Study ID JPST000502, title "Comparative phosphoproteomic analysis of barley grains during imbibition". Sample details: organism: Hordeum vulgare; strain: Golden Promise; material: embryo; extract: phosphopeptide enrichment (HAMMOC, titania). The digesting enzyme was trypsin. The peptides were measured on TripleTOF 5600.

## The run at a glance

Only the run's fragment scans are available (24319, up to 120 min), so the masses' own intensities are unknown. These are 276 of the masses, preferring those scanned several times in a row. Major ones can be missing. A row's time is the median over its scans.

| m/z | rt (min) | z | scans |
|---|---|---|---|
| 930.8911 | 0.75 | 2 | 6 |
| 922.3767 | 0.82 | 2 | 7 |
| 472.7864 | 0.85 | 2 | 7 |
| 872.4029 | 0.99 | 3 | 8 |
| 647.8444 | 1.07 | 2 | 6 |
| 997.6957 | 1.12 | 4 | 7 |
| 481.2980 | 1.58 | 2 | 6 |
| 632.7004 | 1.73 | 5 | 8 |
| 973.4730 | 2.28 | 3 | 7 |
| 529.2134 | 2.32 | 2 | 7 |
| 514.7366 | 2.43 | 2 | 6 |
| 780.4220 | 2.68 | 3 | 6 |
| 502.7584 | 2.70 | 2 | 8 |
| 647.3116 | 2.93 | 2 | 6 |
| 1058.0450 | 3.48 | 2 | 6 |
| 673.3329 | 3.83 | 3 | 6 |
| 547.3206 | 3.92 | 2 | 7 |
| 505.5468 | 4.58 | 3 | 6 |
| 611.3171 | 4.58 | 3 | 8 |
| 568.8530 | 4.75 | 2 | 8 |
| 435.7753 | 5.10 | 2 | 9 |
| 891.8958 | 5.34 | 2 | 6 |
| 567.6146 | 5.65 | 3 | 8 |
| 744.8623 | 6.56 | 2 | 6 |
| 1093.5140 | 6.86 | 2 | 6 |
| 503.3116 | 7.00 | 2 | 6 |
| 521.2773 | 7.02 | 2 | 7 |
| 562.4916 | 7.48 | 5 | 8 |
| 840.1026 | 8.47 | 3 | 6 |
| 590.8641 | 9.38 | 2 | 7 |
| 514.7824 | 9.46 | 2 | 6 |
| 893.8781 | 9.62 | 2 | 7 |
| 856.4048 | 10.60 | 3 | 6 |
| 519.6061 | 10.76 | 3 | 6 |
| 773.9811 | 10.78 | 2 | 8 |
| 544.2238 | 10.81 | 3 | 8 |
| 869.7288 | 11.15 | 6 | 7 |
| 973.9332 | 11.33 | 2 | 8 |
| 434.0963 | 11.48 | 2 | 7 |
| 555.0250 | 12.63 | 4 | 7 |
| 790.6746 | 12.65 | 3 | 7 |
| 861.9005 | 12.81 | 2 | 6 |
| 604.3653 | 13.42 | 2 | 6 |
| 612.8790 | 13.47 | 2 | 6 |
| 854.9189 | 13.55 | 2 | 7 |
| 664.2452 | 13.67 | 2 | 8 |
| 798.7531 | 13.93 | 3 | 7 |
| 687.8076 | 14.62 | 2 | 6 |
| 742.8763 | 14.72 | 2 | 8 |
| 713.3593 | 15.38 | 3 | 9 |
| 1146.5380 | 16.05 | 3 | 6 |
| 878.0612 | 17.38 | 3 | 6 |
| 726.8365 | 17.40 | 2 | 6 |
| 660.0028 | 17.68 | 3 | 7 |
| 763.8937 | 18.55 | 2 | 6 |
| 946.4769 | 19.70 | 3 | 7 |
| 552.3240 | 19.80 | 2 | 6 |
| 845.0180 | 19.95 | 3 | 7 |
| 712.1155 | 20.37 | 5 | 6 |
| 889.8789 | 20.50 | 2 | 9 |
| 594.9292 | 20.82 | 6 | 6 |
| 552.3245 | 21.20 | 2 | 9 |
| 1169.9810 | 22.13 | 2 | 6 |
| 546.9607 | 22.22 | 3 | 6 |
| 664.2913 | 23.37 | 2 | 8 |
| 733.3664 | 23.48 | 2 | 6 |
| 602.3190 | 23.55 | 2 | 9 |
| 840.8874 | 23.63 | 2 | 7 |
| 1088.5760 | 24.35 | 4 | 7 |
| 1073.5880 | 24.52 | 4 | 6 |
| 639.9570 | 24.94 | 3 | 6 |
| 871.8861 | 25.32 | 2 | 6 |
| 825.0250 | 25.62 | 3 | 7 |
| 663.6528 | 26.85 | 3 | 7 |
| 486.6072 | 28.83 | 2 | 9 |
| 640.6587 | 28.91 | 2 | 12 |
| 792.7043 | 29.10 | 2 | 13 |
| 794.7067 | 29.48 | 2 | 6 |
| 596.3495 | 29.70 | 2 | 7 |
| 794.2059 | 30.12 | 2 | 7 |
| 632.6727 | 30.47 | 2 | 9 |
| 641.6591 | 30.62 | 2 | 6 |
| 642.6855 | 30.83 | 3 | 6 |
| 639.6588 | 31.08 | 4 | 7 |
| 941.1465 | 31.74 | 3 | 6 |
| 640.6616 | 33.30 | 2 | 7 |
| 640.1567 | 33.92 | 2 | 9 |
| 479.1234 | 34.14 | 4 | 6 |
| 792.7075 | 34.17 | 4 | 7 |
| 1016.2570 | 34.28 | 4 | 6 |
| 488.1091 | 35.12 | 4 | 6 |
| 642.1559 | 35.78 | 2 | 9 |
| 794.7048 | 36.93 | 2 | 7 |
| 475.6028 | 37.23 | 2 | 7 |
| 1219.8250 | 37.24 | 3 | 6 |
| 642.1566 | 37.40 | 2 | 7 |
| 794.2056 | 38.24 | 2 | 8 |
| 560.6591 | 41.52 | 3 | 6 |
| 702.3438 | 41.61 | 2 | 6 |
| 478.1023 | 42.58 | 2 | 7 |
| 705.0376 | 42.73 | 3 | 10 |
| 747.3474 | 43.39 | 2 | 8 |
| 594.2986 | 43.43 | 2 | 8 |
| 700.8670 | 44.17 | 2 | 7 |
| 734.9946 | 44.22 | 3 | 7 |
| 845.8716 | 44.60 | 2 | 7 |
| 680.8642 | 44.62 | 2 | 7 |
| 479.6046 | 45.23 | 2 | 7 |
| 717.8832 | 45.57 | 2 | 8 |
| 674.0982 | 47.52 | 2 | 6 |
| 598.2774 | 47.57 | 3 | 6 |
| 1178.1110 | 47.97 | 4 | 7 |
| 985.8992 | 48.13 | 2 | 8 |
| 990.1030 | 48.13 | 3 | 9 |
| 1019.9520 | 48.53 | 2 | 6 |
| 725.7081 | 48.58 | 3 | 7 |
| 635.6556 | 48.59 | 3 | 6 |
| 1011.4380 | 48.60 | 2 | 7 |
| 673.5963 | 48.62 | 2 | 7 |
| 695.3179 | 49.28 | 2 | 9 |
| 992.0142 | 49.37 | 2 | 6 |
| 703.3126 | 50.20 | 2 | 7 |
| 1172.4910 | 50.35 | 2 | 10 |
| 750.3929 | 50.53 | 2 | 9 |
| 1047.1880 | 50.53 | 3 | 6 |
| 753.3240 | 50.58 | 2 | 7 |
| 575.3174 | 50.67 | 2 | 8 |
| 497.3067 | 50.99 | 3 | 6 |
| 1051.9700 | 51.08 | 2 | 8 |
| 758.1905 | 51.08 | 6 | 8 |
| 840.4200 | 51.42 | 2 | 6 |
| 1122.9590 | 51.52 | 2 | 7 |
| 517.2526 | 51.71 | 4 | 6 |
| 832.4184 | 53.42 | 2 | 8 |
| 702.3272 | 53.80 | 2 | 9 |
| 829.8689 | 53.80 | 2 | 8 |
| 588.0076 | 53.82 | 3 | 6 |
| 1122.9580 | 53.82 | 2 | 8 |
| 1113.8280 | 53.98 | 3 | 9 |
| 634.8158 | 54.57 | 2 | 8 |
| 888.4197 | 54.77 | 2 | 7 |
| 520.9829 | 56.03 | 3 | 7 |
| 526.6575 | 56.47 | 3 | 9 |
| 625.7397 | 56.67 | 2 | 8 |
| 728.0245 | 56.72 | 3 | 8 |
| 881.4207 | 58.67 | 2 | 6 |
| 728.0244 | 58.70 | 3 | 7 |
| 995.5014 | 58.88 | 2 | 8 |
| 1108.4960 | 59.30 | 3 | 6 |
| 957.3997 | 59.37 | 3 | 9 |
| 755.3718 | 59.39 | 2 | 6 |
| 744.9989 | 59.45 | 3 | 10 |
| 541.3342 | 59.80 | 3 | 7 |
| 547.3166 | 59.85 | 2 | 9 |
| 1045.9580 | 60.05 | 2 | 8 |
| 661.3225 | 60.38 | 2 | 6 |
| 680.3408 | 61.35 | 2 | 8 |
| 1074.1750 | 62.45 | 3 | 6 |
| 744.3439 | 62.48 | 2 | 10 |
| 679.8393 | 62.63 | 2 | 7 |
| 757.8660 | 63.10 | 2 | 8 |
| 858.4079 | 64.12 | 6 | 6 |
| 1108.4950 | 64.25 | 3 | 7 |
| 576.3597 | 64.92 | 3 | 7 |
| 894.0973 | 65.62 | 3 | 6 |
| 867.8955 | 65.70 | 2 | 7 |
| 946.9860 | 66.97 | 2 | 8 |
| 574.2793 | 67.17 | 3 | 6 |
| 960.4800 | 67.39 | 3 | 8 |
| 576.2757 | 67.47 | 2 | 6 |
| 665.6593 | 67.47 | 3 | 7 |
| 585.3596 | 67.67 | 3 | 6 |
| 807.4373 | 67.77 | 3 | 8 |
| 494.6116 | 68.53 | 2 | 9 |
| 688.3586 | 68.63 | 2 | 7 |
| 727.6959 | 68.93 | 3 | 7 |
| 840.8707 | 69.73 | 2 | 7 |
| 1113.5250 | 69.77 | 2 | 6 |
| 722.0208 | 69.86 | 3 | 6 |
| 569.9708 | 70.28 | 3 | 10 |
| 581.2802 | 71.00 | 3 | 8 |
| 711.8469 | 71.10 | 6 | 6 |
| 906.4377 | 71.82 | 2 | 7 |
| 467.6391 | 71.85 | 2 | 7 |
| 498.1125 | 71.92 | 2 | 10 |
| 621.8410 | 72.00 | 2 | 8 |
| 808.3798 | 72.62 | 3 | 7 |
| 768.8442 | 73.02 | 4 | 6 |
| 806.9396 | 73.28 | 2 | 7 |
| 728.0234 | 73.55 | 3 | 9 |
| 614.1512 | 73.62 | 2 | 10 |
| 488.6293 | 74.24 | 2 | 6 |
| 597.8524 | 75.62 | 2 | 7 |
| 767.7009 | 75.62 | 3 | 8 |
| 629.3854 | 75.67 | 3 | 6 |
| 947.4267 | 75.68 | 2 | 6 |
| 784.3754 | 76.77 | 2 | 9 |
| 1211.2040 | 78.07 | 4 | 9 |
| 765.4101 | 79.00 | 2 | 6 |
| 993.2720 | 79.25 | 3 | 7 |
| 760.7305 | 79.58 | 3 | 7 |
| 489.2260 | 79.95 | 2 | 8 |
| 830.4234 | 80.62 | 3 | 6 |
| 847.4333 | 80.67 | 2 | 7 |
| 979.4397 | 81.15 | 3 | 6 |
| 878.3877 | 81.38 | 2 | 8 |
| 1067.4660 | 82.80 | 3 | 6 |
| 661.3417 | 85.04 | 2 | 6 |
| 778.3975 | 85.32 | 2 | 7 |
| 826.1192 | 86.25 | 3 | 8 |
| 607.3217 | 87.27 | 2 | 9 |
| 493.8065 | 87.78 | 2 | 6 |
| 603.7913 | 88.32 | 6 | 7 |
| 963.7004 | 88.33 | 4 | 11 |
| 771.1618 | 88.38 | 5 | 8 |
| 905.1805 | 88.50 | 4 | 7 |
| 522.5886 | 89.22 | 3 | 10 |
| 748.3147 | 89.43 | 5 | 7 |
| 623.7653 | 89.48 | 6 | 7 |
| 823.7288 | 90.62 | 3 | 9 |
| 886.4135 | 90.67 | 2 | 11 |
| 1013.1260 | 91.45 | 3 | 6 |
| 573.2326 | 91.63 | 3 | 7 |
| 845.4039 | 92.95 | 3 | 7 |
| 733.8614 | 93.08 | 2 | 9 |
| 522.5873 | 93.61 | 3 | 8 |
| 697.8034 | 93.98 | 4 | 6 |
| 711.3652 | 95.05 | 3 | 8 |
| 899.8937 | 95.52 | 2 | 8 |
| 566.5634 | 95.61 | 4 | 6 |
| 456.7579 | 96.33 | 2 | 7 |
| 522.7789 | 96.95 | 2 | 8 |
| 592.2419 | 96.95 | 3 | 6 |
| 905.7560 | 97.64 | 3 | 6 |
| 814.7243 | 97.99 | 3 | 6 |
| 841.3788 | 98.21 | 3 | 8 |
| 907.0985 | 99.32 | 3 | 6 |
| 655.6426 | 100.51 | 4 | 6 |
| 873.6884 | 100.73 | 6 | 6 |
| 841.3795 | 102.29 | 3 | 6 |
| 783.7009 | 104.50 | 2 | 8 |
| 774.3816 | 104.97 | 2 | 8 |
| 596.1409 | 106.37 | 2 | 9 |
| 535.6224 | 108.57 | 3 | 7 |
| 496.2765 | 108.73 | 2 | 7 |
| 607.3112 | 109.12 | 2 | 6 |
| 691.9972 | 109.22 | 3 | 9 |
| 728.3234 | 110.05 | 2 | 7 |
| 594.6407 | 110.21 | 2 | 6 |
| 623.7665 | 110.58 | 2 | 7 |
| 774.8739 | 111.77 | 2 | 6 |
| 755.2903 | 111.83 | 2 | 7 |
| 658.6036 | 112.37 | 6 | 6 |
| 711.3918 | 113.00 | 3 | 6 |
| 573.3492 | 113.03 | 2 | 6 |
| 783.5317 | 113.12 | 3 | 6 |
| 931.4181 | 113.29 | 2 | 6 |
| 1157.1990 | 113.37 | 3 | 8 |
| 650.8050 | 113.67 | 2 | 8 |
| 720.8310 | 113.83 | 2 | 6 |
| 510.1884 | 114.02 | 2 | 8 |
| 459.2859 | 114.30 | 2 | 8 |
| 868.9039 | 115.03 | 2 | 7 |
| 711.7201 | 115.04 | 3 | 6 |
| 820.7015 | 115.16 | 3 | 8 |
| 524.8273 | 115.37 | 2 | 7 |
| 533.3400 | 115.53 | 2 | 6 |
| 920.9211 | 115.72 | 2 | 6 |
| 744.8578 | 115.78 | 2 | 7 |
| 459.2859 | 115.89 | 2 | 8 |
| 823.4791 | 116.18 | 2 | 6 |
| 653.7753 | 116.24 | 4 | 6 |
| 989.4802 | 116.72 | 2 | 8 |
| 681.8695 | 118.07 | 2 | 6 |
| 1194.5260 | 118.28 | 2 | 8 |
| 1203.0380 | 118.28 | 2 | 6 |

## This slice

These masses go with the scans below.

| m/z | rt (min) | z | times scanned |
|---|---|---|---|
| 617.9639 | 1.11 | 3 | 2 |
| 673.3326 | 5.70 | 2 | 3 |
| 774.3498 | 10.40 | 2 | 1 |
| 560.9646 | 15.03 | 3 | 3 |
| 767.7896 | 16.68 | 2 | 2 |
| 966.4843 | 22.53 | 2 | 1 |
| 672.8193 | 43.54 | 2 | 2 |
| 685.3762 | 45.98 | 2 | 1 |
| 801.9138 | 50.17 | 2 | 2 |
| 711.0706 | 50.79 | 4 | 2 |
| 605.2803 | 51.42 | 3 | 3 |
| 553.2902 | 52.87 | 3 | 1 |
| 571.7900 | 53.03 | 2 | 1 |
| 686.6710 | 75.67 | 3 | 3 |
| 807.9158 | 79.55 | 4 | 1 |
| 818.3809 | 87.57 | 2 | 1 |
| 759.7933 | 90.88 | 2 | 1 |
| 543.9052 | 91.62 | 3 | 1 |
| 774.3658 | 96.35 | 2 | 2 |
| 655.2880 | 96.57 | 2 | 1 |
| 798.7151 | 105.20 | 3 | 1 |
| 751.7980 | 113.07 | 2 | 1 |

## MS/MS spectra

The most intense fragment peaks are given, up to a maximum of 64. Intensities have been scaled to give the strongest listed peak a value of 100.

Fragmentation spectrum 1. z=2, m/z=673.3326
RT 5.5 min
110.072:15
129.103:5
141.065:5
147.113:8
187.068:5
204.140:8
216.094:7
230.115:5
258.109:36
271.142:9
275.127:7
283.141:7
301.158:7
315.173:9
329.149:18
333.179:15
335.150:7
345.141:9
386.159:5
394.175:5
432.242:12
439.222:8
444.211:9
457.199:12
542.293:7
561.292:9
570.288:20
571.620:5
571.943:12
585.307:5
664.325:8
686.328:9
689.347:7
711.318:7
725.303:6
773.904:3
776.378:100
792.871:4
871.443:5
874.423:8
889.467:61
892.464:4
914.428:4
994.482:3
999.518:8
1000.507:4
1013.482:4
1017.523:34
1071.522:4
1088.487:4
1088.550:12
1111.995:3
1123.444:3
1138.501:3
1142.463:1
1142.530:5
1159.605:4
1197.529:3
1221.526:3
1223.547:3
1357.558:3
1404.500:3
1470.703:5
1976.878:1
Interpreted peaks: 129.103 -> y1-H2O | 147.113 -> y1 | 187.068 -> b2 | 230.115 -> a3 | 258.109 -> b3 | 271.142 -> int(AAQ) | 329.149 -> b4 | 333.179 -> y3 | 345.141 -> int(SQE) | 432.242 -> y4 | 444.211 -> int(SQEV) | 457.199 -> b5 | 542.293 -> a6 | 561.292 -> y5 | 570.288 -> b6 | 664.325 -> p-H2O++ | 689.347 -> y6 | 776.378 -> y7 | 871.443 -> y8-H2O | 889.467 -> y8 | 914.428 -> b9 | 999.518 -> y9-H2O | 1000.507 -> y9-NH3 | 1013.482 -> b10 | 1017.523 -> y9 | 1071.522 -> y10-NH3 | 1088.550 -> y10 | 1142.530 -> b11 | 1159.605 -> y11
Peptide call: ADAAQISQEVEGK (very strong)

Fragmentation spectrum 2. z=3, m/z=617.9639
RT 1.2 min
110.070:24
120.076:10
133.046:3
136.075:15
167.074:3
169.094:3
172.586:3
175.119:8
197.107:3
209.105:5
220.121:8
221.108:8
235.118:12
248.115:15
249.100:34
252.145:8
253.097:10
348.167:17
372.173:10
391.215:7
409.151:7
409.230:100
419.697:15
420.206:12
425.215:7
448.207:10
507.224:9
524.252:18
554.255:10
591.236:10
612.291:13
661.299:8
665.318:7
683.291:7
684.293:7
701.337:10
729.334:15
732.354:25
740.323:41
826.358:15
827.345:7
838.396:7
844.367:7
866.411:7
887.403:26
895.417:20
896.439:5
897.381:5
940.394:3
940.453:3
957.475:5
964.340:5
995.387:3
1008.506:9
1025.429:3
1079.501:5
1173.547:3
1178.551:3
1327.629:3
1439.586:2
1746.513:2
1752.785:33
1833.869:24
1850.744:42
Interpreted peaks: 110.070 -> imm(H) | 136.075 -> imm(Y) | 175.119 -> y1 | 209.105 -> int(AH) | 235.118 -> int(PH) | 248.115 -> b2-H2O | 249.100 -> b2-NH3 | 348.167 -> b3-NH3 | 409.151 -> int(C[+57.0215]TF) | 409.230 -> y3 | 448.207 -> y7++ | 507.224 -> y4-NH3 | 524.252 -> y4 | 612.291 -> p-NH3+++ | 732.354 -> y6 | 826.358 -> b7-H2O | 827.345 -> b7-NH3 | 844.367 -> b7 | 895.417 -> y7 | 940.453 -> b8-NH3 | 957.475 -> b8 | 1008.506 -> y8 | 1173.547 -> b10-H2O | 1327.629 -> y11
Peptide call: QHVC[+57.0215]TFALYAHDPHR (very strong)

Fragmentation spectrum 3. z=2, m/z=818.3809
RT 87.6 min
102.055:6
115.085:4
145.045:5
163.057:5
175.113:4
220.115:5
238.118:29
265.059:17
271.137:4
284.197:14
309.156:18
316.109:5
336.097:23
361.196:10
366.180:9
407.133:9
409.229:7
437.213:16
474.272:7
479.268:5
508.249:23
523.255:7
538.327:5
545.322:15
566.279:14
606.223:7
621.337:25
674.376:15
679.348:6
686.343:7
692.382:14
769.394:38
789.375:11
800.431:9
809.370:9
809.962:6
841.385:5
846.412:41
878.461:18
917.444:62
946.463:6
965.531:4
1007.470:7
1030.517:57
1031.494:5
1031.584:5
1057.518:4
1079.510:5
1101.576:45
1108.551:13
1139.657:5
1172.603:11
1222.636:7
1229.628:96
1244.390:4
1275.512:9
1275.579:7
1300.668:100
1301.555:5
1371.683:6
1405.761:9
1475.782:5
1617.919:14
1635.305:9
Interpreted peaks: 102.055 -> imm(E) | 238.118 -> b3-H3PO4 | 265.059 -> b2 | 309.156 -> b4-H3PO4 | 336.097 -> b3 | 361.196 -> y2 | 366.180 -> b5-H3PO4 | 407.133 -> b4 | 437.213 -> b6-H3PO4 | 508.249 -> b7-H3PO4 | 545.322 -> y4 | 606.223 -> b7 | 621.337 -> b8-H3PO4 | 686.343 -> y14++ | 692.382 -> b9-H3PO4 | 769.394 -> p-H3PO4++ | 789.375 -> y6 | 809.370 -> p-H2O++ | 846.412 -> y7 | 917.444 -> y8 | 1030.517 -> y9 | 1101.576 -> y10 | 1172.603 -> y11 | 1229.628 -> y12 | 1275.579 -> b14 | 1300.668 -> y13 | 1371.683 -> y14
Peptide call: S[+79.9663]PAAGAALAGDEAIWR (very strong)

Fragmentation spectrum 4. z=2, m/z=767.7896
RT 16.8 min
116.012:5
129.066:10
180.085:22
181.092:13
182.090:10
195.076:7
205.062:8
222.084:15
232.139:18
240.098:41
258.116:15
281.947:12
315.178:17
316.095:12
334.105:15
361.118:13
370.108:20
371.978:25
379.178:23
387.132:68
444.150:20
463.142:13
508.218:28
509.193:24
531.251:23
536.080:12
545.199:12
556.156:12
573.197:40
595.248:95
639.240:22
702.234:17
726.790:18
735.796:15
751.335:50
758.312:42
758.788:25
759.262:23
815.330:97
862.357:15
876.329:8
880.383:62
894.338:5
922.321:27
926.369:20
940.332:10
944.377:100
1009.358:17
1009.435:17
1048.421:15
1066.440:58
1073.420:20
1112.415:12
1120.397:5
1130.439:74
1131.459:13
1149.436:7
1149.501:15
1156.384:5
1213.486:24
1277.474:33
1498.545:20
Interpreted peaks: 205.062 -> int(M[+15.9949]G) | 232.139 -> y2 | 240.098 -> b2-H2O | 315.178 -> y3-CH4SO | 316.095 -> int(M[+15.9949]GE-H2O) | 334.105 -> int(M[+15.9949]GE) | 379.178 -> y3 | 387.132 -> b3-H2O | 444.150 -> b4-H2O | 508.218 -> y4 | 531.251 -> y5-CH4SO | 573.197 -> b5-H2O | 595.248 -> y5 | 639.240 -> y11++ | 702.234 -> b6-H2O | 735.796 -> p-CH4SO++ | 751.335 -> y7-CH4SO | 758.312 -> y6 | 758.788 -> p-H2O++ | 759.262 -> b7-H2O | 815.330 -> y7 | 876.329 -> b8-CH4SO | 922.321 -> b8-H2O | 926.369 -> y8-H2O | 940.332 -> b8 | 944.377 -> y8 | 1009.358 -> b9-H2O | 1066.440 -> y10-CH4SO | 1073.420 -> y9 | 1130.439 -> y10 | 1277.474 -> y11
Peptide call: EQM[+15.9949]GEEGYSEM[+15.9949]GR (very strong)

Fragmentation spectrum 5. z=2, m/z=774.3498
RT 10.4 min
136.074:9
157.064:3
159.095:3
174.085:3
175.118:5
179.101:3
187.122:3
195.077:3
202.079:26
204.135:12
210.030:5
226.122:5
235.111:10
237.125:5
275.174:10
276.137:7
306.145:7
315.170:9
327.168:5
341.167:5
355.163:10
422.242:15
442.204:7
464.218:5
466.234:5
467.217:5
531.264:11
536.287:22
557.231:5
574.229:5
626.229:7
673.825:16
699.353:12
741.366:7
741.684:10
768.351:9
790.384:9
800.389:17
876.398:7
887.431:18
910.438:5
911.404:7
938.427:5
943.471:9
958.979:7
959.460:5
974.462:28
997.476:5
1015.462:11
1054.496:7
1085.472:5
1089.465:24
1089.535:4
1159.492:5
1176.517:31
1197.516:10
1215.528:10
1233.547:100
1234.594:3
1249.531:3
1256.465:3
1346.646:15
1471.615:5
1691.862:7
Interpreted peaks: 136.074 -> imm(Y) | 174.085 -> a2 | 202.079 -> b2 | 204.135 -> y2 | 275.174 -> y3 | 276.137 -> int(FAG) | 315.170 -> b3 | 355.163 -> b4-NH3 | 422.242 -> y4 | 442.204 -> b5-NH3 | 536.287 -> y5 | 557.231 -> b6-NH3 | 673.825 -> y13++ | 699.353 -> y6 | 800.389 -> y7 | 887.431 -> y8 | 974.462 -> y9 | 1089.465 -> y10 | 1159.492 -> y11-NH3 | 1176.517 -> y11 | 1215.528 -> y12-H2O | 1233.547 -> y12 | 1346.646 -> y13
Peptide call: SNLGSDSSTYNFAGK (very strong)

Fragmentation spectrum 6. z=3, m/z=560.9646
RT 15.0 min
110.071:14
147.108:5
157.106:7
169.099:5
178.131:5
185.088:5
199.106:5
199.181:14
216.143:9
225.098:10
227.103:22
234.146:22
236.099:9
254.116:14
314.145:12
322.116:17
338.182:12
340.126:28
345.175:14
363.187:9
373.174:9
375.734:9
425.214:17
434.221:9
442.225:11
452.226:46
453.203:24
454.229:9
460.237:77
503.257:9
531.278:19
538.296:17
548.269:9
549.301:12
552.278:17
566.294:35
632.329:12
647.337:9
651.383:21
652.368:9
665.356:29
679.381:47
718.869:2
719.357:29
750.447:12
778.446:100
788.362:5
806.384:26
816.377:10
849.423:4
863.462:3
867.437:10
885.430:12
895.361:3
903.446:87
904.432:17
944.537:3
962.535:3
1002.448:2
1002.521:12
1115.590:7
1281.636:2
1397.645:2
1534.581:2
Interpreted peaks: 110.071 -> imm(H) | 169.099 -> int(AP) | 199.181 -> a2 | 225.098 -> int(SH) | 227.103 -> int(PE) | 234.146 -> y2 | 322.116 -> int(DSH-H2O) | 338.182 -> int(SHL) | 340.126 -> int(DSH) | 345.175 -> y3-H2O | 363.187 -> y3 | 373.174 -> int(PSST) | 442.225 -> y4-H2O | 452.226 -> y9++ | 460.237 -> y4 | 531.278 -> y5 | 538.296 -> a5 | 549.301 -> y11-H2O++ | 566.294 -> b5 | 632.329 -> y6 | 651.383 -> a6 | 679.381 -> b6 | 718.869 -> y14-H2O++ | 719.357 -> y7 | 750.447 -> a7 | 778.446 -> b7 | 806.384 -> y8 | 885.430 -> y9-H2O | 903.446 -> y9 | 944.537 -> b9-H2O | 962.535 -> b9 | 1002.521 -> y10 | 1115.590 -> y11
Peptide call: LLDSHLVPSSTAPESK (very strong)

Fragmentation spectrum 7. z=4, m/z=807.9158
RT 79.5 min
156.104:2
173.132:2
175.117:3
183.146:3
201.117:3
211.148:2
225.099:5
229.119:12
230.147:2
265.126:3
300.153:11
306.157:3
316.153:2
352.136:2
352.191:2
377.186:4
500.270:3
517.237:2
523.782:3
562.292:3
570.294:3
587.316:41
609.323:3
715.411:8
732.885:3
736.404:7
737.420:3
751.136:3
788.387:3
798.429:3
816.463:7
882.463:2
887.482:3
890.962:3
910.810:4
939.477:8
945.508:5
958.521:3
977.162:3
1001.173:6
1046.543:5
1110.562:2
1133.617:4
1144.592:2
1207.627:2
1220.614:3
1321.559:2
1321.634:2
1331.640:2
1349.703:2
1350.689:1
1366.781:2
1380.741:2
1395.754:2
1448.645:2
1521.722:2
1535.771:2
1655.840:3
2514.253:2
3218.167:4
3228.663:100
Interpreted peaks: 175.117 -> y1 | 229.119 -> b2 | 300.153 -> b3 | 316.153 -> int(SVE) | 500.270 -> b5 | 523.782 -> y9++ | 570.294 -> y5-NH3 | 587.316 -> y5 | 715.411 -> y6 | 736.404 -> b7 | 816.463 -> y7 | 882.463 -> b16-NH3++ | 890.962 -> b16++ | 939.477 -> y25+++ | 945.508 -> y8 | 977.162 -> y26+++ | 1046.543 -> y9 | 1220.614 -> y11 | 1331.640 -> y12-H2O | 1535.771 -> y14 | 2514.253 -> b23 | 3228.663 -> p
Peptide call: DLAISHVYERPLEVASVESSTETKPLSDR (very strong)

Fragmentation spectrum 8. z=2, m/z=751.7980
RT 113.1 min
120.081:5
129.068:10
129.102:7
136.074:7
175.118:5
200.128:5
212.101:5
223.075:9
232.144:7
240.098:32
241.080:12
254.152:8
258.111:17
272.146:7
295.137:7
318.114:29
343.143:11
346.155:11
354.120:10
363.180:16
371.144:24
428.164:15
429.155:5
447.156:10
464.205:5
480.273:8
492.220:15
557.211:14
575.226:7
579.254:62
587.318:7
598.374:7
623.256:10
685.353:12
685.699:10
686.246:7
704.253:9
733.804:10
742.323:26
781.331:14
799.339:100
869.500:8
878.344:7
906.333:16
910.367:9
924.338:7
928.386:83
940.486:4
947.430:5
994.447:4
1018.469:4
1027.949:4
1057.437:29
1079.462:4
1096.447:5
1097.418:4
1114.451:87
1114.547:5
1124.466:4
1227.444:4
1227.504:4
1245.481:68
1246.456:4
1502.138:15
Against scan 4, the neutral mass is about 31.98 Da lighter. Recurring here: that scan's y2. Moved by the same mass, divided by the ion's charge: scan 4's y11 to 1245.481, y11++ to 623.256.
Interpreted peaks: 136.074 -> imm(Y) | 175.118 -> y1 | 232.144 -> y2 | 240.098 -> b2-H2O | 241.080 -> b2-NH3 | 258.111 -> b2 | 318.114 -> int(MGE) | 346.155 -> y3-NH3 | 363.180 -> y3 | 371.144 -> b3-H2O | 428.164 -> b4-H2O | 447.156 -> int(MGEE) | 492.220 -> y4 | 557.211 -> b5-H2O | 579.254 -> y5 | 623.256 -> y11++ | 686.246 -> b6-H2O | 704.253 -> b6 | 742.323 -> y6 | 781.331 -> y7-H2O | 799.339 -> y7 | 906.333 -> b8-H2O | 910.367 -> y8-H2O | 924.338 -> b8 | 928.386 -> y8 | 1057.437 -> y9 | 1096.447 -> y10-H2O | 1097.418 -> y10-NH3 | 1114.451 -> y10 | 1245.481 -> y11
Peptide call: EQMGEEGYSEMGR (very strong)

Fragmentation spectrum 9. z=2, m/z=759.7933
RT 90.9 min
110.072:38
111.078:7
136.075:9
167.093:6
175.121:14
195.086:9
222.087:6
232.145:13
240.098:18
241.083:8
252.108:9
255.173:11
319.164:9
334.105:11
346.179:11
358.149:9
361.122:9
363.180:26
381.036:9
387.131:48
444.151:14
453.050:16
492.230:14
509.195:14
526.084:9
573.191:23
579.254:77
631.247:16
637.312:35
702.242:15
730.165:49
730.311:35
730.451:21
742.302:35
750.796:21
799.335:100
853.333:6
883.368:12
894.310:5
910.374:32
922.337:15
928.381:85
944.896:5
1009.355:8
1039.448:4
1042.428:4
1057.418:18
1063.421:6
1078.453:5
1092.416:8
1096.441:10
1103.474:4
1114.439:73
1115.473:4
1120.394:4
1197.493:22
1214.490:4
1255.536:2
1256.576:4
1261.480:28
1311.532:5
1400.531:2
Relative to scan 4, this peptide measures about 15.99 Da lighter. Shared peaks include that scan's y2. Moved by the same mass: scan 4's y3 to 363.180, y4 to 492.230, y5 to 579.254, y7 to 799.335, y8 to 928.381.
Interpreted peaks: 136.075 -> imm(Y) | 175.121 -> y1 | 232.145 -> y2 | 240.098 -> b2-H2O | 241.083 -> b2-NH3 | 334.105 -> int(M[+15.9949]GE) | 363.180 -> y3 | 387.131 -> b3-H2O | 444.151 -> b4-H2O | 492.230 -> y4 | 573.191 -> b5-H2O | 579.254 -> y5 | 631.247 -> y11++ | 702.242 -> b6-H2O | 750.796 -> p-H2O++ | 799.335 -> y7 | 910.374 -> y8-H2O | 922.337 -> b8-H2O | 928.381 -> y8 | 1009.355 -> b9-H2O | 1057.418 -> y9 | 1092.416 -> b10-CH4SO | 1096.441 -> y10-H2O | 1114.439 -> y10 | 1261.480 -> y11
Peptide call: EQM[+15.9949]GEEGYSEMGR (very strong)

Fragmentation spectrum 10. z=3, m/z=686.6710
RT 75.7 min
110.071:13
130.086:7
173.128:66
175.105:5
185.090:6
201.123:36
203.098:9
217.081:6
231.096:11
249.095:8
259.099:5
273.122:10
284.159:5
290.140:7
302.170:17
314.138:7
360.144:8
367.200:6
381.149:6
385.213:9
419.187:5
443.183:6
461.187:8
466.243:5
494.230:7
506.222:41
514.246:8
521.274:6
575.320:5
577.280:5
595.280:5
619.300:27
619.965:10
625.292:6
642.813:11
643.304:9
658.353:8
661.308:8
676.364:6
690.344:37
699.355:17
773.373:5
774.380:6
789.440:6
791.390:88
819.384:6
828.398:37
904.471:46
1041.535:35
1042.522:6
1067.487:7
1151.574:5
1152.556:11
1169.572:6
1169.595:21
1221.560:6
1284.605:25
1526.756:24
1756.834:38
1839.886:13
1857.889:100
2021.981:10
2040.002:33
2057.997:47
Interpreted peaks: 110.071 -> imm(H) | 173.128 -> a2 | 201.123 -> b2 | 217.081 -> int(SE) | 231.096 -> int(TE) | 273.122 -> y2-NH3 | 284.159 -> b3-H2O | 302.170 -> b3 | 381.149 -> int(DQH) | 385.213 -> b4-H2O | 419.187 -> y3 | 461.187 -> int(TTEE) | 506.222 -> y4 | 514.246 -> b5-H2O | 521.274 -> y9++ | 619.300 -> y5 | 619.965 -> y16+++ | 642.813 -> y11++ | 643.304 -> b6-H2O | 661.308 -> b6 | 690.344 -> y6 | 699.355 -> y12++ | 773.373 -> y7-H2O | 774.380 -> b7 | 791.390 -> y7 | 819.384 -> y14-H2O++ | 828.398 -> y14++ | 904.471 -> y8 | 1041.535 -> y9 | 1151.574 -> y10-H2O | 1152.556 -> y10-NH3 | 1169.595 -> y10 | 1284.605 -> y11 | 1526.756 -> y13 | 1756.834 -> y15 | 1839.886 -> y16-H2O | 1857.889 -> y16 | 2057.997 -> p
Peptide call: SLTTEEIDQHLTAISERD (very strong)

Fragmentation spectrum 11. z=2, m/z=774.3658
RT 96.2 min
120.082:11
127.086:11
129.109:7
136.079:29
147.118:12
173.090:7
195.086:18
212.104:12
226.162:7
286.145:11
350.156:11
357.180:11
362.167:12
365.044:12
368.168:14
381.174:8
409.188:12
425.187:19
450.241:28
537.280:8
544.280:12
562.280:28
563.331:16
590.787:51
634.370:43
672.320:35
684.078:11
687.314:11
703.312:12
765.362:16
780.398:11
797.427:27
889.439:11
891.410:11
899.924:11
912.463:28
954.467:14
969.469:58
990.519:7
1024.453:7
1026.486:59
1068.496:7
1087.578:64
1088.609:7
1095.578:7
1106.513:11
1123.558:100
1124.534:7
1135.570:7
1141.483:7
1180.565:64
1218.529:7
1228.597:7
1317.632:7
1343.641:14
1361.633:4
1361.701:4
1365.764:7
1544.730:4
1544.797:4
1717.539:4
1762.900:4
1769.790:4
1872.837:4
Interpreted peaks: 120.082 -> imm(F) | 212.104 -> int(GPG) | 350.156 -> b3-H2O | 425.187 -> b4 | 450.241 -> y4 | 562.280 -> y11++ | 563.331 -> y5 | 590.787 -> y12++ | 634.370 -> y6 | 672.320 -> y13++ | 765.362 -> p-H2O++ | 780.398 -> y7-NH3 | 797.427 -> y7 | 912.463 -> y8 | 969.469 -> y9 | 1026.486 -> y10 | 1106.513 -> y11-NH3 | 1123.558 -> y11 | 1180.565 -> y12 | 1343.641 -> y13
Peptide call: GFYGPGGDYALFAGR (very strong)

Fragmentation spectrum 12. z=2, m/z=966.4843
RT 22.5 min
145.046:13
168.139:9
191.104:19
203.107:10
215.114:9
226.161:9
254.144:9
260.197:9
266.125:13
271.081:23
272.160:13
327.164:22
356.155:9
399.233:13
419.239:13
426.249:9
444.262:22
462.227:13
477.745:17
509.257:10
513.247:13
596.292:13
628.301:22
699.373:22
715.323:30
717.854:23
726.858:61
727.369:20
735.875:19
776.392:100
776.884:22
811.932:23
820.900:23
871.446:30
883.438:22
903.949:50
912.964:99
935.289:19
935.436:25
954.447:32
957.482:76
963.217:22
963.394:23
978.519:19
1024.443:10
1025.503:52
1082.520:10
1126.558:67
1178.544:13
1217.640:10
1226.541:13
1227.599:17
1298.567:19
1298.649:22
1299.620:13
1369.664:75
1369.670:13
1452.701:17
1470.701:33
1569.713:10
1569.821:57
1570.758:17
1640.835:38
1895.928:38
Interpreted peaks: 191.104 -> y2 | 272.160 -> int(ATV) | 399.233 -> b3 | 513.247 -> b11++ | 628.301 -> b6 | 715.323 -> b7 | 726.858 -> b16-H2O++ | 735.875 -> b16++ | 776.392 -> b17-H2O++ | 776.884 -> b17-NH3++ | 820.900 -> b18++ | 871.446 -> b19++ | 883.438 -> b9 | 912.964 -> b20-H2O++ | 954.447 -> b10 | 957.482 -> p-H2O++ | 978.519 -> y11 | 1025.503 -> b11 | 1126.558 -> b12 | 1217.640 -> y14 | 1227.599 -> b13 | 1298.649 -> b14 | 1369.670 -> b15 | 1452.701 -> b16-H2O | 1470.701 -> b16 | 1640.835 -> b18
Peptide call: REIGGDSPAAATTAATVATTA (very strong)

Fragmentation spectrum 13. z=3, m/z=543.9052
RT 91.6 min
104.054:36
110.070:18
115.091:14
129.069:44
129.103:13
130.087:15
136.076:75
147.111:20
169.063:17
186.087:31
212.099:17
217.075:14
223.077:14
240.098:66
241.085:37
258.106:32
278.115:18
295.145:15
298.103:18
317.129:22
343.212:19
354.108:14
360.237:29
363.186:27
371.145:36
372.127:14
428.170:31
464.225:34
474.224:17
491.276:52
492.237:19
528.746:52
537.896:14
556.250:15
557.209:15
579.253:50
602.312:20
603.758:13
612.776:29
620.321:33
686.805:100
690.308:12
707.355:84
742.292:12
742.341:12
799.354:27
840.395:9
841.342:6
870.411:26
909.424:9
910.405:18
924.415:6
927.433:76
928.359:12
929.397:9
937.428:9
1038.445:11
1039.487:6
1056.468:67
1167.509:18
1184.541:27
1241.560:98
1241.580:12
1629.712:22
Interpreted peaks: 104.054 -> imm(M) | 129.103 -> y1-H2O | 130.087 -> y1-NH3 | 136.076 -> imm(Y) | 147.111 -> y1 | 186.087 -> int(GQ) | 240.098 -> b2-H2O | 241.085 -> b2-NH3 | 258.106 -> b2 | 317.129 -> int(QMG) | 343.212 -> y3-NH3 | 360.237 -> y3 | 371.145 -> b3-H2O | 372.127 -> b3-NH3 | 464.225 -> y8++ | 491.276 -> y4 | 528.746 -> y9++ | 537.896 -> p-H2O+++ | 557.209 -> b5-NH3 | 602.312 -> y5-H2O | 612.776 -> y11-NH3++ | 620.321 -> y5 | 686.805 -> y12++ | 707.355 -> y6 | 742.292 -> b13++ | 870.411 -> y7 | 909.424 -> y8-H2O | 910.405 -> y8-NH3 | 927.433 -> y8 | 1056.468 -> y9 | 1167.509 -> y10-NH3 | 1184.541 -> y10 | 1241.560 -> y11 | 1629.712 -> p
Peptide call: EQMGQEGYSEMGRK (very strong)

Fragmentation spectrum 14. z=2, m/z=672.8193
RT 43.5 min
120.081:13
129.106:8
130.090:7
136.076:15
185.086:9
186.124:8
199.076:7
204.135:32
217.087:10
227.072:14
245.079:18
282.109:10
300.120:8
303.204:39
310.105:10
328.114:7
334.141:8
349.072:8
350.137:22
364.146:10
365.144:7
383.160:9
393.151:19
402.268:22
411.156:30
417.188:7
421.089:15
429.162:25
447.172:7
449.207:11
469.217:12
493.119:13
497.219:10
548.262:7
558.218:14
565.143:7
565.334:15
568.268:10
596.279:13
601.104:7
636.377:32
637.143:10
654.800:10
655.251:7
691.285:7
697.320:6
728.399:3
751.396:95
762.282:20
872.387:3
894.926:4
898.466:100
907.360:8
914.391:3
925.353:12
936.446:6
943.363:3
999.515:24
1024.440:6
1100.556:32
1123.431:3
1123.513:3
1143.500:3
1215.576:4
Interpreted peaks: 120.081 -> imm(F) | 136.076 -> imm(Y) | 186.124 -> y2-H2O | 204.135 -> y2 | 245.079 -> b2 | 303.204 -> y3 | 328.114 -> b3-H2O | 334.141 -> int(FDA) | 350.137 -> int(DAY) | 402.268 -> y4 | 429.162 -> b4-H2O | 447.172 -> b4 | 565.334 -> y5 | 636.377 -> y6 | 751.396 -> y7 | 762.282 -> b7-H2O | 898.466 -> y8 | 925.353 -> b8-H2O | 943.363 -> b8 | 999.515 -> y9 | 1024.440 -> b9-H2O | 1100.556 -> y10 | 1123.513 -> b10-H2O | 1215.576 -> y11
Peptide call: EDTTFDAYVVGK (very strong)

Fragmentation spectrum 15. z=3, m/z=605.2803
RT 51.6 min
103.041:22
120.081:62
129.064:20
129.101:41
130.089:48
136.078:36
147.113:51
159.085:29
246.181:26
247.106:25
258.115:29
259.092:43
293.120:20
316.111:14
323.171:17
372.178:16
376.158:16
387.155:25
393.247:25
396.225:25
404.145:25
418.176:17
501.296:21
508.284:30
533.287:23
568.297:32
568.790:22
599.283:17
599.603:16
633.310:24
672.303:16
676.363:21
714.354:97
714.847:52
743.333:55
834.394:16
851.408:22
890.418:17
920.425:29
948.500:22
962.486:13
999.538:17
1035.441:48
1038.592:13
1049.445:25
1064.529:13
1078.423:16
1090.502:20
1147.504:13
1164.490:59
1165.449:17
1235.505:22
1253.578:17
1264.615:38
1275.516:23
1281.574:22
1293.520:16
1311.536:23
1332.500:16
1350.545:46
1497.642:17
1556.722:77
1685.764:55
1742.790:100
Interpreted peaks: 120.081 -> imm(F) | 129.064 -> b2 | 129.101 -> y1-H2O | 130.089 -> y1-NH3 | 136.078 -> imm(Y) | 147.113 -> y1 | 246.181 -> y2 | 259.092 -> int(EE) | 316.111 -> int(GEE) | 387.155 -> b4 | 393.247 -> y3 | 508.284 -> y4 | 568.297 -> y10++ | 599.283 -> p-H2O+++ | 599.603 -> p-NH3+++ | 714.354 -> y12++ | 834.394 -> y7-NH3 | 851.408 -> y7 | 1064.529 -> y9 | 1078.423 -> b10 | 1264.615 -> y11 | 1556.722 -> y13 | 1685.764 -> y14 | 1742.790 -> y15
Peptide call: AGEEYEAGRDLDDFVK (very strong)

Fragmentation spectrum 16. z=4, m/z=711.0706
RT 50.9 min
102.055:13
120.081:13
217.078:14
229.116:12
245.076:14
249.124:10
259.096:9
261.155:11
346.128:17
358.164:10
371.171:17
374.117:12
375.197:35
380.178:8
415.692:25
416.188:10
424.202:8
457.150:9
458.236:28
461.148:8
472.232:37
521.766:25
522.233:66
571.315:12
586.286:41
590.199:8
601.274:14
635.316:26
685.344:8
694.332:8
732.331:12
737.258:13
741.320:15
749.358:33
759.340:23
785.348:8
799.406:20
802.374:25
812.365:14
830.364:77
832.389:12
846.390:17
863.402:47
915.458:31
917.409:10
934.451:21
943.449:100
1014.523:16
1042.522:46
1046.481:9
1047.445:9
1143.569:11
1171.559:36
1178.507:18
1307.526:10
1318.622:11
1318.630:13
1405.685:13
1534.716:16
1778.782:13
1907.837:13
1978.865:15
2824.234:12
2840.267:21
Interpreted peaks: 102.055 -> imm(E) | 120.081 -> imm(F) | 229.116 -> int(VE) | 245.076 -> int(ED) | 261.155 -> y2 | 371.171 -> b6-H2O++ | 374.117 -> int(EED) | 375.197 -> y3 | 380.178 -> b6++ | 415.692 -> b7++ | 424.202 -> b3-NH3 | 458.236 -> y4-CH4SO | 461.148 -> int(SEED) | 472.232 -> b8++ | 521.766 -> b9++ | 522.233 -> y4 | 586.286 -> b10++ | 601.274 -> b4 | 635.316 -> y5 | 694.332 -> b12-H2O++ | 732.331 -> y6-NH3 | 741.320 -> b6-H2O | 749.358 -> y6 | 759.340 -> b6 | 799.406 -> y7-CH4SO | 802.374 -> a7 | 812.365 -> b7-H2O | 830.364 -> b7 | 832.389 -> b14++ | 846.390 -> y7-NH3 | 863.402 -> y7 | 915.458 -> a8 | 917.409 -> y8-NH3 | 934.451 -> y8 | 943.449 -> b8 | 1014.523 -> a9 | 1042.522 -> b9 | 1143.569 -> a10 | 1171.559 -> b10 | 1178.507 -> y10 | 1318.630 -> b11 | 1405.685 -> b12 | 1534.716 -> b13 | 1778.782 -> b15 | 1907.837 -> b16 | 1978.865 -> b17
Peptide call: RHFC[+57.0215]GTALVEFSEEDEANNIM[+15.9949]NNK (very strong)

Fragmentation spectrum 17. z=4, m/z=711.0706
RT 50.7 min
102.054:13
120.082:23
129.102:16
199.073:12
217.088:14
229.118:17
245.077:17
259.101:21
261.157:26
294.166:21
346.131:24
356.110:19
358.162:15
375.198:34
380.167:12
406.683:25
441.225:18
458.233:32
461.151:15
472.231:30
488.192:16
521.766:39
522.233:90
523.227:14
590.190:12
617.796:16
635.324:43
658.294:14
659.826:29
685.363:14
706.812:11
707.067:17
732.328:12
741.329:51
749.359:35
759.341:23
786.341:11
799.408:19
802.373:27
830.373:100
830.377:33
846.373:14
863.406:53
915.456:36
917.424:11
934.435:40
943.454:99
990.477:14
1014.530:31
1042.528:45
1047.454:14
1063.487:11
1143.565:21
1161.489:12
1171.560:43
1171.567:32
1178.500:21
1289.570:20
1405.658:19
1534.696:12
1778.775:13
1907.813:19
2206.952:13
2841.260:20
Same precursor as scan 16 and at about the same time. Shared peaks include scan 16's y2, y3, y4, y5, y6, y7, y8 and y10.
Interpreted peaks: 102.054 -> imm(E) | 120.082 -> imm(F) | 129.102 -> y1-H2O | 229.118 -> int(VE) | 245.077 -> int(ED) | 261.157 -> y2 | 294.166 -> b2 | 375.198 -> y3 | 380.167 -> b6++ | 406.683 -> b7-H2O++ | 458.233 -> y4-CH4SO | 461.151 -> int(SEED) | 472.231 -> b8++ | 521.766 -> b9++ | 522.233 -> y4 | 635.324 -> y5 | 658.294 -> b5 | 659.826 -> b11++ | 685.363 -> y6-CH4SO | 706.812 -> p-NH3++++ | 707.067 -> p-NH3++++ 13C | 732.328 -> y6-NH3 | 741.329 -> b6-H2O | 749.359 -> y6 | 759.341 -> b6 | 799.408 -> y7-CH4SO | 802.373 -> a7 | 830.373 -> b7 | 846.373 -> y7-NH3 | 863.406 -> y7 | 915.456 -> a8 | 917.424 -> y8-NH3 | 934.435 -> y8 | 943.454 -> b8 | 1014.530 -> a9 | 1042.528 -> b9 | 1063.487 -> y9 | 1143.565 -> a10 | 1161.489 -> y10-NH3 | 1171.567 -> b10 | 1178.500 -> y10 | 1405.658 -> b12 | 1534.696 -> b13 | 1778.775 -> b15 | 1907.813 -> b16 | 2206.952 -> b19 | 2841.260 -> p
Peptide call: RHFC[+57.0215]GTALVEFSEEDEANNIM[+15.9949]NNK (very strong)

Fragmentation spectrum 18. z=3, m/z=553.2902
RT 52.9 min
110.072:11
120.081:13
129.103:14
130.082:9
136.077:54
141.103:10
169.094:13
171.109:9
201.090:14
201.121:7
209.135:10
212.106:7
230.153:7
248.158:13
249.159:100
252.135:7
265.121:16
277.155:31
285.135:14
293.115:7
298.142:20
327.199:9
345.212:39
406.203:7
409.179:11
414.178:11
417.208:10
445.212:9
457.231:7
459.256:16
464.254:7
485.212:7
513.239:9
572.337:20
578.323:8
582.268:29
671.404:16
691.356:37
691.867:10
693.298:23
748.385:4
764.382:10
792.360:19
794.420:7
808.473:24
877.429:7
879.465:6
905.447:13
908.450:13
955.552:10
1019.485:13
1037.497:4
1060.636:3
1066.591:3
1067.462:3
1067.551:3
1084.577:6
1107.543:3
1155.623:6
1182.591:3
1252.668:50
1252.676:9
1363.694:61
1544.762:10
Interpreted peaks: 110.072 -> imm(H) | 120.081 -> imm(F) | 129.103 -> y1-H2O | 136.077 -> imm(Y) | 230.153 -> y2-H2O | 248.158 -> y2 | 249.159 -> a2 | 277.155 -> b2 | 285.135 -> int(FH) | 293.115 -> int(YE) | 327.199 -> y3-H2O | 345.212 -> y3 | 406.203 -> b3 | 414.178 -> int(EFH) | 459.256 -> y4 | 485.212 -> int(AEFH) | 572.337 -> y5 | 582.268 -> int(PAEFH) | 671.404 -> y6 | 691.356 -> y12++ | 764.382 -> y13-NH3++ | 808.473 -> y7 | 955.552 -> y8 | 1067.551 -> y9-NH3 | 1084.577 -> y9 | 1155.623 -> y10 | 1252.668 -> y11 | 1363.694 -> y12-H2O | 1544.762 -> y13
Peptide call: LYEPAEFHVINPTK (very strong)

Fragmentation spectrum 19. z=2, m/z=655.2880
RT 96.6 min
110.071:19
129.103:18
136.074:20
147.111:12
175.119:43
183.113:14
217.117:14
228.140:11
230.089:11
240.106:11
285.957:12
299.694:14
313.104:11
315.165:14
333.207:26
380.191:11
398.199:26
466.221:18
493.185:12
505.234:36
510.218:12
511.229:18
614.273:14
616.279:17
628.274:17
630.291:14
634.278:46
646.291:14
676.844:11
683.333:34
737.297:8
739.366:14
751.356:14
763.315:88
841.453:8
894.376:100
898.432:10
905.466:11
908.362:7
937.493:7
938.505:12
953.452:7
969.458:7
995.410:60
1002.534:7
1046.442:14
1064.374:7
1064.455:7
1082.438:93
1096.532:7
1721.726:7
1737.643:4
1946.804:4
Interpreted peaks: 175.119 -> y1 | 315.165 -> b4 | 398.199 -> b5-H2O | 505.234 -> y5 | 616.279 -> y6-H2O | 634.278 -> y6 | 646.291 -> p-H2O++ | 763.315 -> y7 | 894.376 -> y8 | 995.410 -> y9 | 1082.438 -> y10
Peptide call: GGLSTMEESGGER (very strong)

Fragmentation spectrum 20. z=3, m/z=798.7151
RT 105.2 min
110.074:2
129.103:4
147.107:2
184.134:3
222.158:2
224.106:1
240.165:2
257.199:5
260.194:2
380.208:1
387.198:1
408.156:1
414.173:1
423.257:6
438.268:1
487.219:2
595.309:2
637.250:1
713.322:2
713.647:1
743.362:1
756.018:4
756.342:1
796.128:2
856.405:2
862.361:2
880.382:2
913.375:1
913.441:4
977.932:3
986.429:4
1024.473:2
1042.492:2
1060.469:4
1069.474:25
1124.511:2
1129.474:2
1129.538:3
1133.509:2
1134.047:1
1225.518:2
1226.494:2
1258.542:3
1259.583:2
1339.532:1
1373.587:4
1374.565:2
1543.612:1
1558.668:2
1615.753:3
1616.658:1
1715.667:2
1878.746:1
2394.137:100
Interpreted peaks: 110.074 -> imm(H) | 129.103 -> b2++ | 257.199 -> b2 | 260.194 -> y2 | 423.257 -> y3 | 595.309 -> y5 | 713.322 -> y22+++ | 756.018 -> y23+++ | 856.405 -> y8 | 913.441 -> y9 | 977.932 -> b21-NH3++ | 986.429 -> b21++ | 1024.473 -> y10-H2O | 1042.492 -> y10 | 1060.469 -> y22-H2O++ | 1069.474 -> y22++ | 1124.511 -> b23++ | 1129.538 -> y11 | 1133.509 -> y23++ | 1258.542 -> y12 | 1373.587 -> y13 | 1615.753 -> y16 | 2394.137 -> p
Peptide call: KKPSGGSHGGKDESEGGGFGDYLK (very strong)

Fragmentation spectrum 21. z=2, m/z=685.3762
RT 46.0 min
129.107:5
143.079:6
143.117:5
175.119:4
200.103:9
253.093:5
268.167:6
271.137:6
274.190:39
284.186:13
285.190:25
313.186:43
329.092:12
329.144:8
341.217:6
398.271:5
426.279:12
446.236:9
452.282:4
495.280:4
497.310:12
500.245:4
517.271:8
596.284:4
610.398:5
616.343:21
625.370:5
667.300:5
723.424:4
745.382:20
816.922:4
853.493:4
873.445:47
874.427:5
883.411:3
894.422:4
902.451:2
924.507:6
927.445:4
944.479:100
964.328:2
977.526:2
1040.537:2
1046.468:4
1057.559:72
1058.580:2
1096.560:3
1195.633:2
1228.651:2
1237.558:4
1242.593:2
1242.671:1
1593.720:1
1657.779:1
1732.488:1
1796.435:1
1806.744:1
Interpreted peaks: 143.079 -> b2 | 175.119 -> y1 | 200.103 -> b3 | 274.190 -> y2 | 285.190 -> a4 | 313.186 -> b4 | 329.144 -> int(AQE) | 426.279 -> b5 | 446.236 -> y4 | 497.310 -> b6 | 500.245 -> y5-NH3 | 517.271 -> y5 | 616.343 -> y6 | 625.370 -> b7 | 745.382 -> y7 | 853.493 -> b9 | 873.445 -> y8 | 924.507 -> b10 | 927.445 -> y9-NH3 | 944.479 -> y9 | 1040.537 -> y10-NH3 | 1057.559 -> y10 | 1096.560 -> b12 | 1195.633 -> b13
Peptide call: AAGIIAQEVAGDVR (very strong)

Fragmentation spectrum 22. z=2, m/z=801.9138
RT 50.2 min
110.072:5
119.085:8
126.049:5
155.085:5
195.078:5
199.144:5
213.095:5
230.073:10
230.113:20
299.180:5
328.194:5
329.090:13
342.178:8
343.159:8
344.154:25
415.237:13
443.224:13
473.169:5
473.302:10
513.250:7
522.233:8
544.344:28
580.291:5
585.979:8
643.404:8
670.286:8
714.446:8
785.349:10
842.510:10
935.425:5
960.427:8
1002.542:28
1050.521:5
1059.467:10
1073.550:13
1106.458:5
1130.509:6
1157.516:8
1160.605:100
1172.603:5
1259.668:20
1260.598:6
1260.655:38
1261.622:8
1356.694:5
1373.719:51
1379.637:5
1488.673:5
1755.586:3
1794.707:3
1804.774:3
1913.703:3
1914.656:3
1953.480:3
Interpreted peaks: 230.113 -> b2 | 342.178 -> int(QNV) | 344.154 -> b3 | 443.224 -> b4 | 473.302 -> y4 | 544.344 -> y5 | 643.404 -> y6 | 714.446 -> y7 | 842.510 -> y8 | 960.427 -> b9 | 1002.542 -> y9 | 1130.509 -> b11 | 1160.605 -> y11 | 1259.668 -> y12 | 1356.694 -> y13-NH3 | 1373.719 -> y13
Peptide call: TQNVSAC[+57.0215]QAVANIVK (very strong)

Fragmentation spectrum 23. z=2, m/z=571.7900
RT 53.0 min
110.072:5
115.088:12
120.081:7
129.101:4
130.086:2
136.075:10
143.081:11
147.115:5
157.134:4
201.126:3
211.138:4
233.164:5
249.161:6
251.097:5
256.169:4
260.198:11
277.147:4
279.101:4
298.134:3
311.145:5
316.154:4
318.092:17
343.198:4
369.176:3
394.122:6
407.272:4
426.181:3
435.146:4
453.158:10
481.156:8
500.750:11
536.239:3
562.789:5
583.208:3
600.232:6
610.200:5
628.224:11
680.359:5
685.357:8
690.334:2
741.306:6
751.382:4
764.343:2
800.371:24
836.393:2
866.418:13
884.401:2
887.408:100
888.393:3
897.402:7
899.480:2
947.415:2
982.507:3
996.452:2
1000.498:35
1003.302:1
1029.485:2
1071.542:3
Interpreted peaks: 115.088 -> a2 | 120.081 -> imm(F) | 129.101 -> y1-H2O | 130.086 -> y1-NH3 | 136.075 -> imm(Y) | 143.081 -> b2 | 147.115 -> y1 | 256.169 -> b3 | 260.198 -> y2 | 318.092 -> int(SDD) | 343.198 -> b4 | 394.122 -> int(DDY) | 407.272 -> y3 | 481.156 -> int(SDDY) | 500.750 -> y8++ | 562.789 -> p-H2O++ | 685.357 -> y5 | 800.371 -> y6 | 887.408 -> y7 | 982.507 -> y8-H2O | 996.452 -> b9 | 1000.498 -> y8 | 1071.542 -> y9
Peptide call: AALSDDYFIK (very strong)

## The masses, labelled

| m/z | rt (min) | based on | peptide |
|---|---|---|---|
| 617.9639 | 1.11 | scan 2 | QHVC[+57.0215]TFALYAHDPHR |
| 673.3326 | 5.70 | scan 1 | ADAAQISQEVEGK |
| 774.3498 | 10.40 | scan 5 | SNLGSDSSTYNFAGK |
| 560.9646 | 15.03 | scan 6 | LLDSHLVPSSTAPESK |
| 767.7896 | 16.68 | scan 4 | EQM[+15.9949]GEEGYSEM[+15.9949]GR |
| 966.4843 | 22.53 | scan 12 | REIGGDSPAAATTAATVATTA |
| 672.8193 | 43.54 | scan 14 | EDTTFDAYVVGK |
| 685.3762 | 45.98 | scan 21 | AAGIIAQEVAGDVR |
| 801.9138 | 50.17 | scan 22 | TQNVSAC[+57.0215]QAVANIVK |
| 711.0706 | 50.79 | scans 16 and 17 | RHFC[+57.0215]GTALVEFSEEDEANNIM[+15.9949]NNK |
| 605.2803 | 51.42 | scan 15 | AGEEYEAGRDLDDFVK |
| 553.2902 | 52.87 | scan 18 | LYEPAEFHVINPTK |
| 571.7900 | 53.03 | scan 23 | AALSDDYFIK |
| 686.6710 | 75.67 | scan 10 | SLTTEEIDQHLTAISERD |
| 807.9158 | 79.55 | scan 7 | DLAISHVYERPLEVASVESSTETKPLSDR |
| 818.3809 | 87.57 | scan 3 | S[+79.9663]PAAGAALAGDEAIWR |
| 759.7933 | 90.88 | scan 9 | EQM[+15.9949]GEEGYSEMGR |
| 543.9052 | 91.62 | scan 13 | EQMGQEGYSEMGRK |
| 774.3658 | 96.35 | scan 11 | GFYGPGGDYALFAGR |
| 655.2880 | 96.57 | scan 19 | GGLSTMEESGGER |
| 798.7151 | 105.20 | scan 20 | KKPSGGSHGGKDESEGGGFGDYLK |
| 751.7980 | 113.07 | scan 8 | EQMGEEGYSEMGR |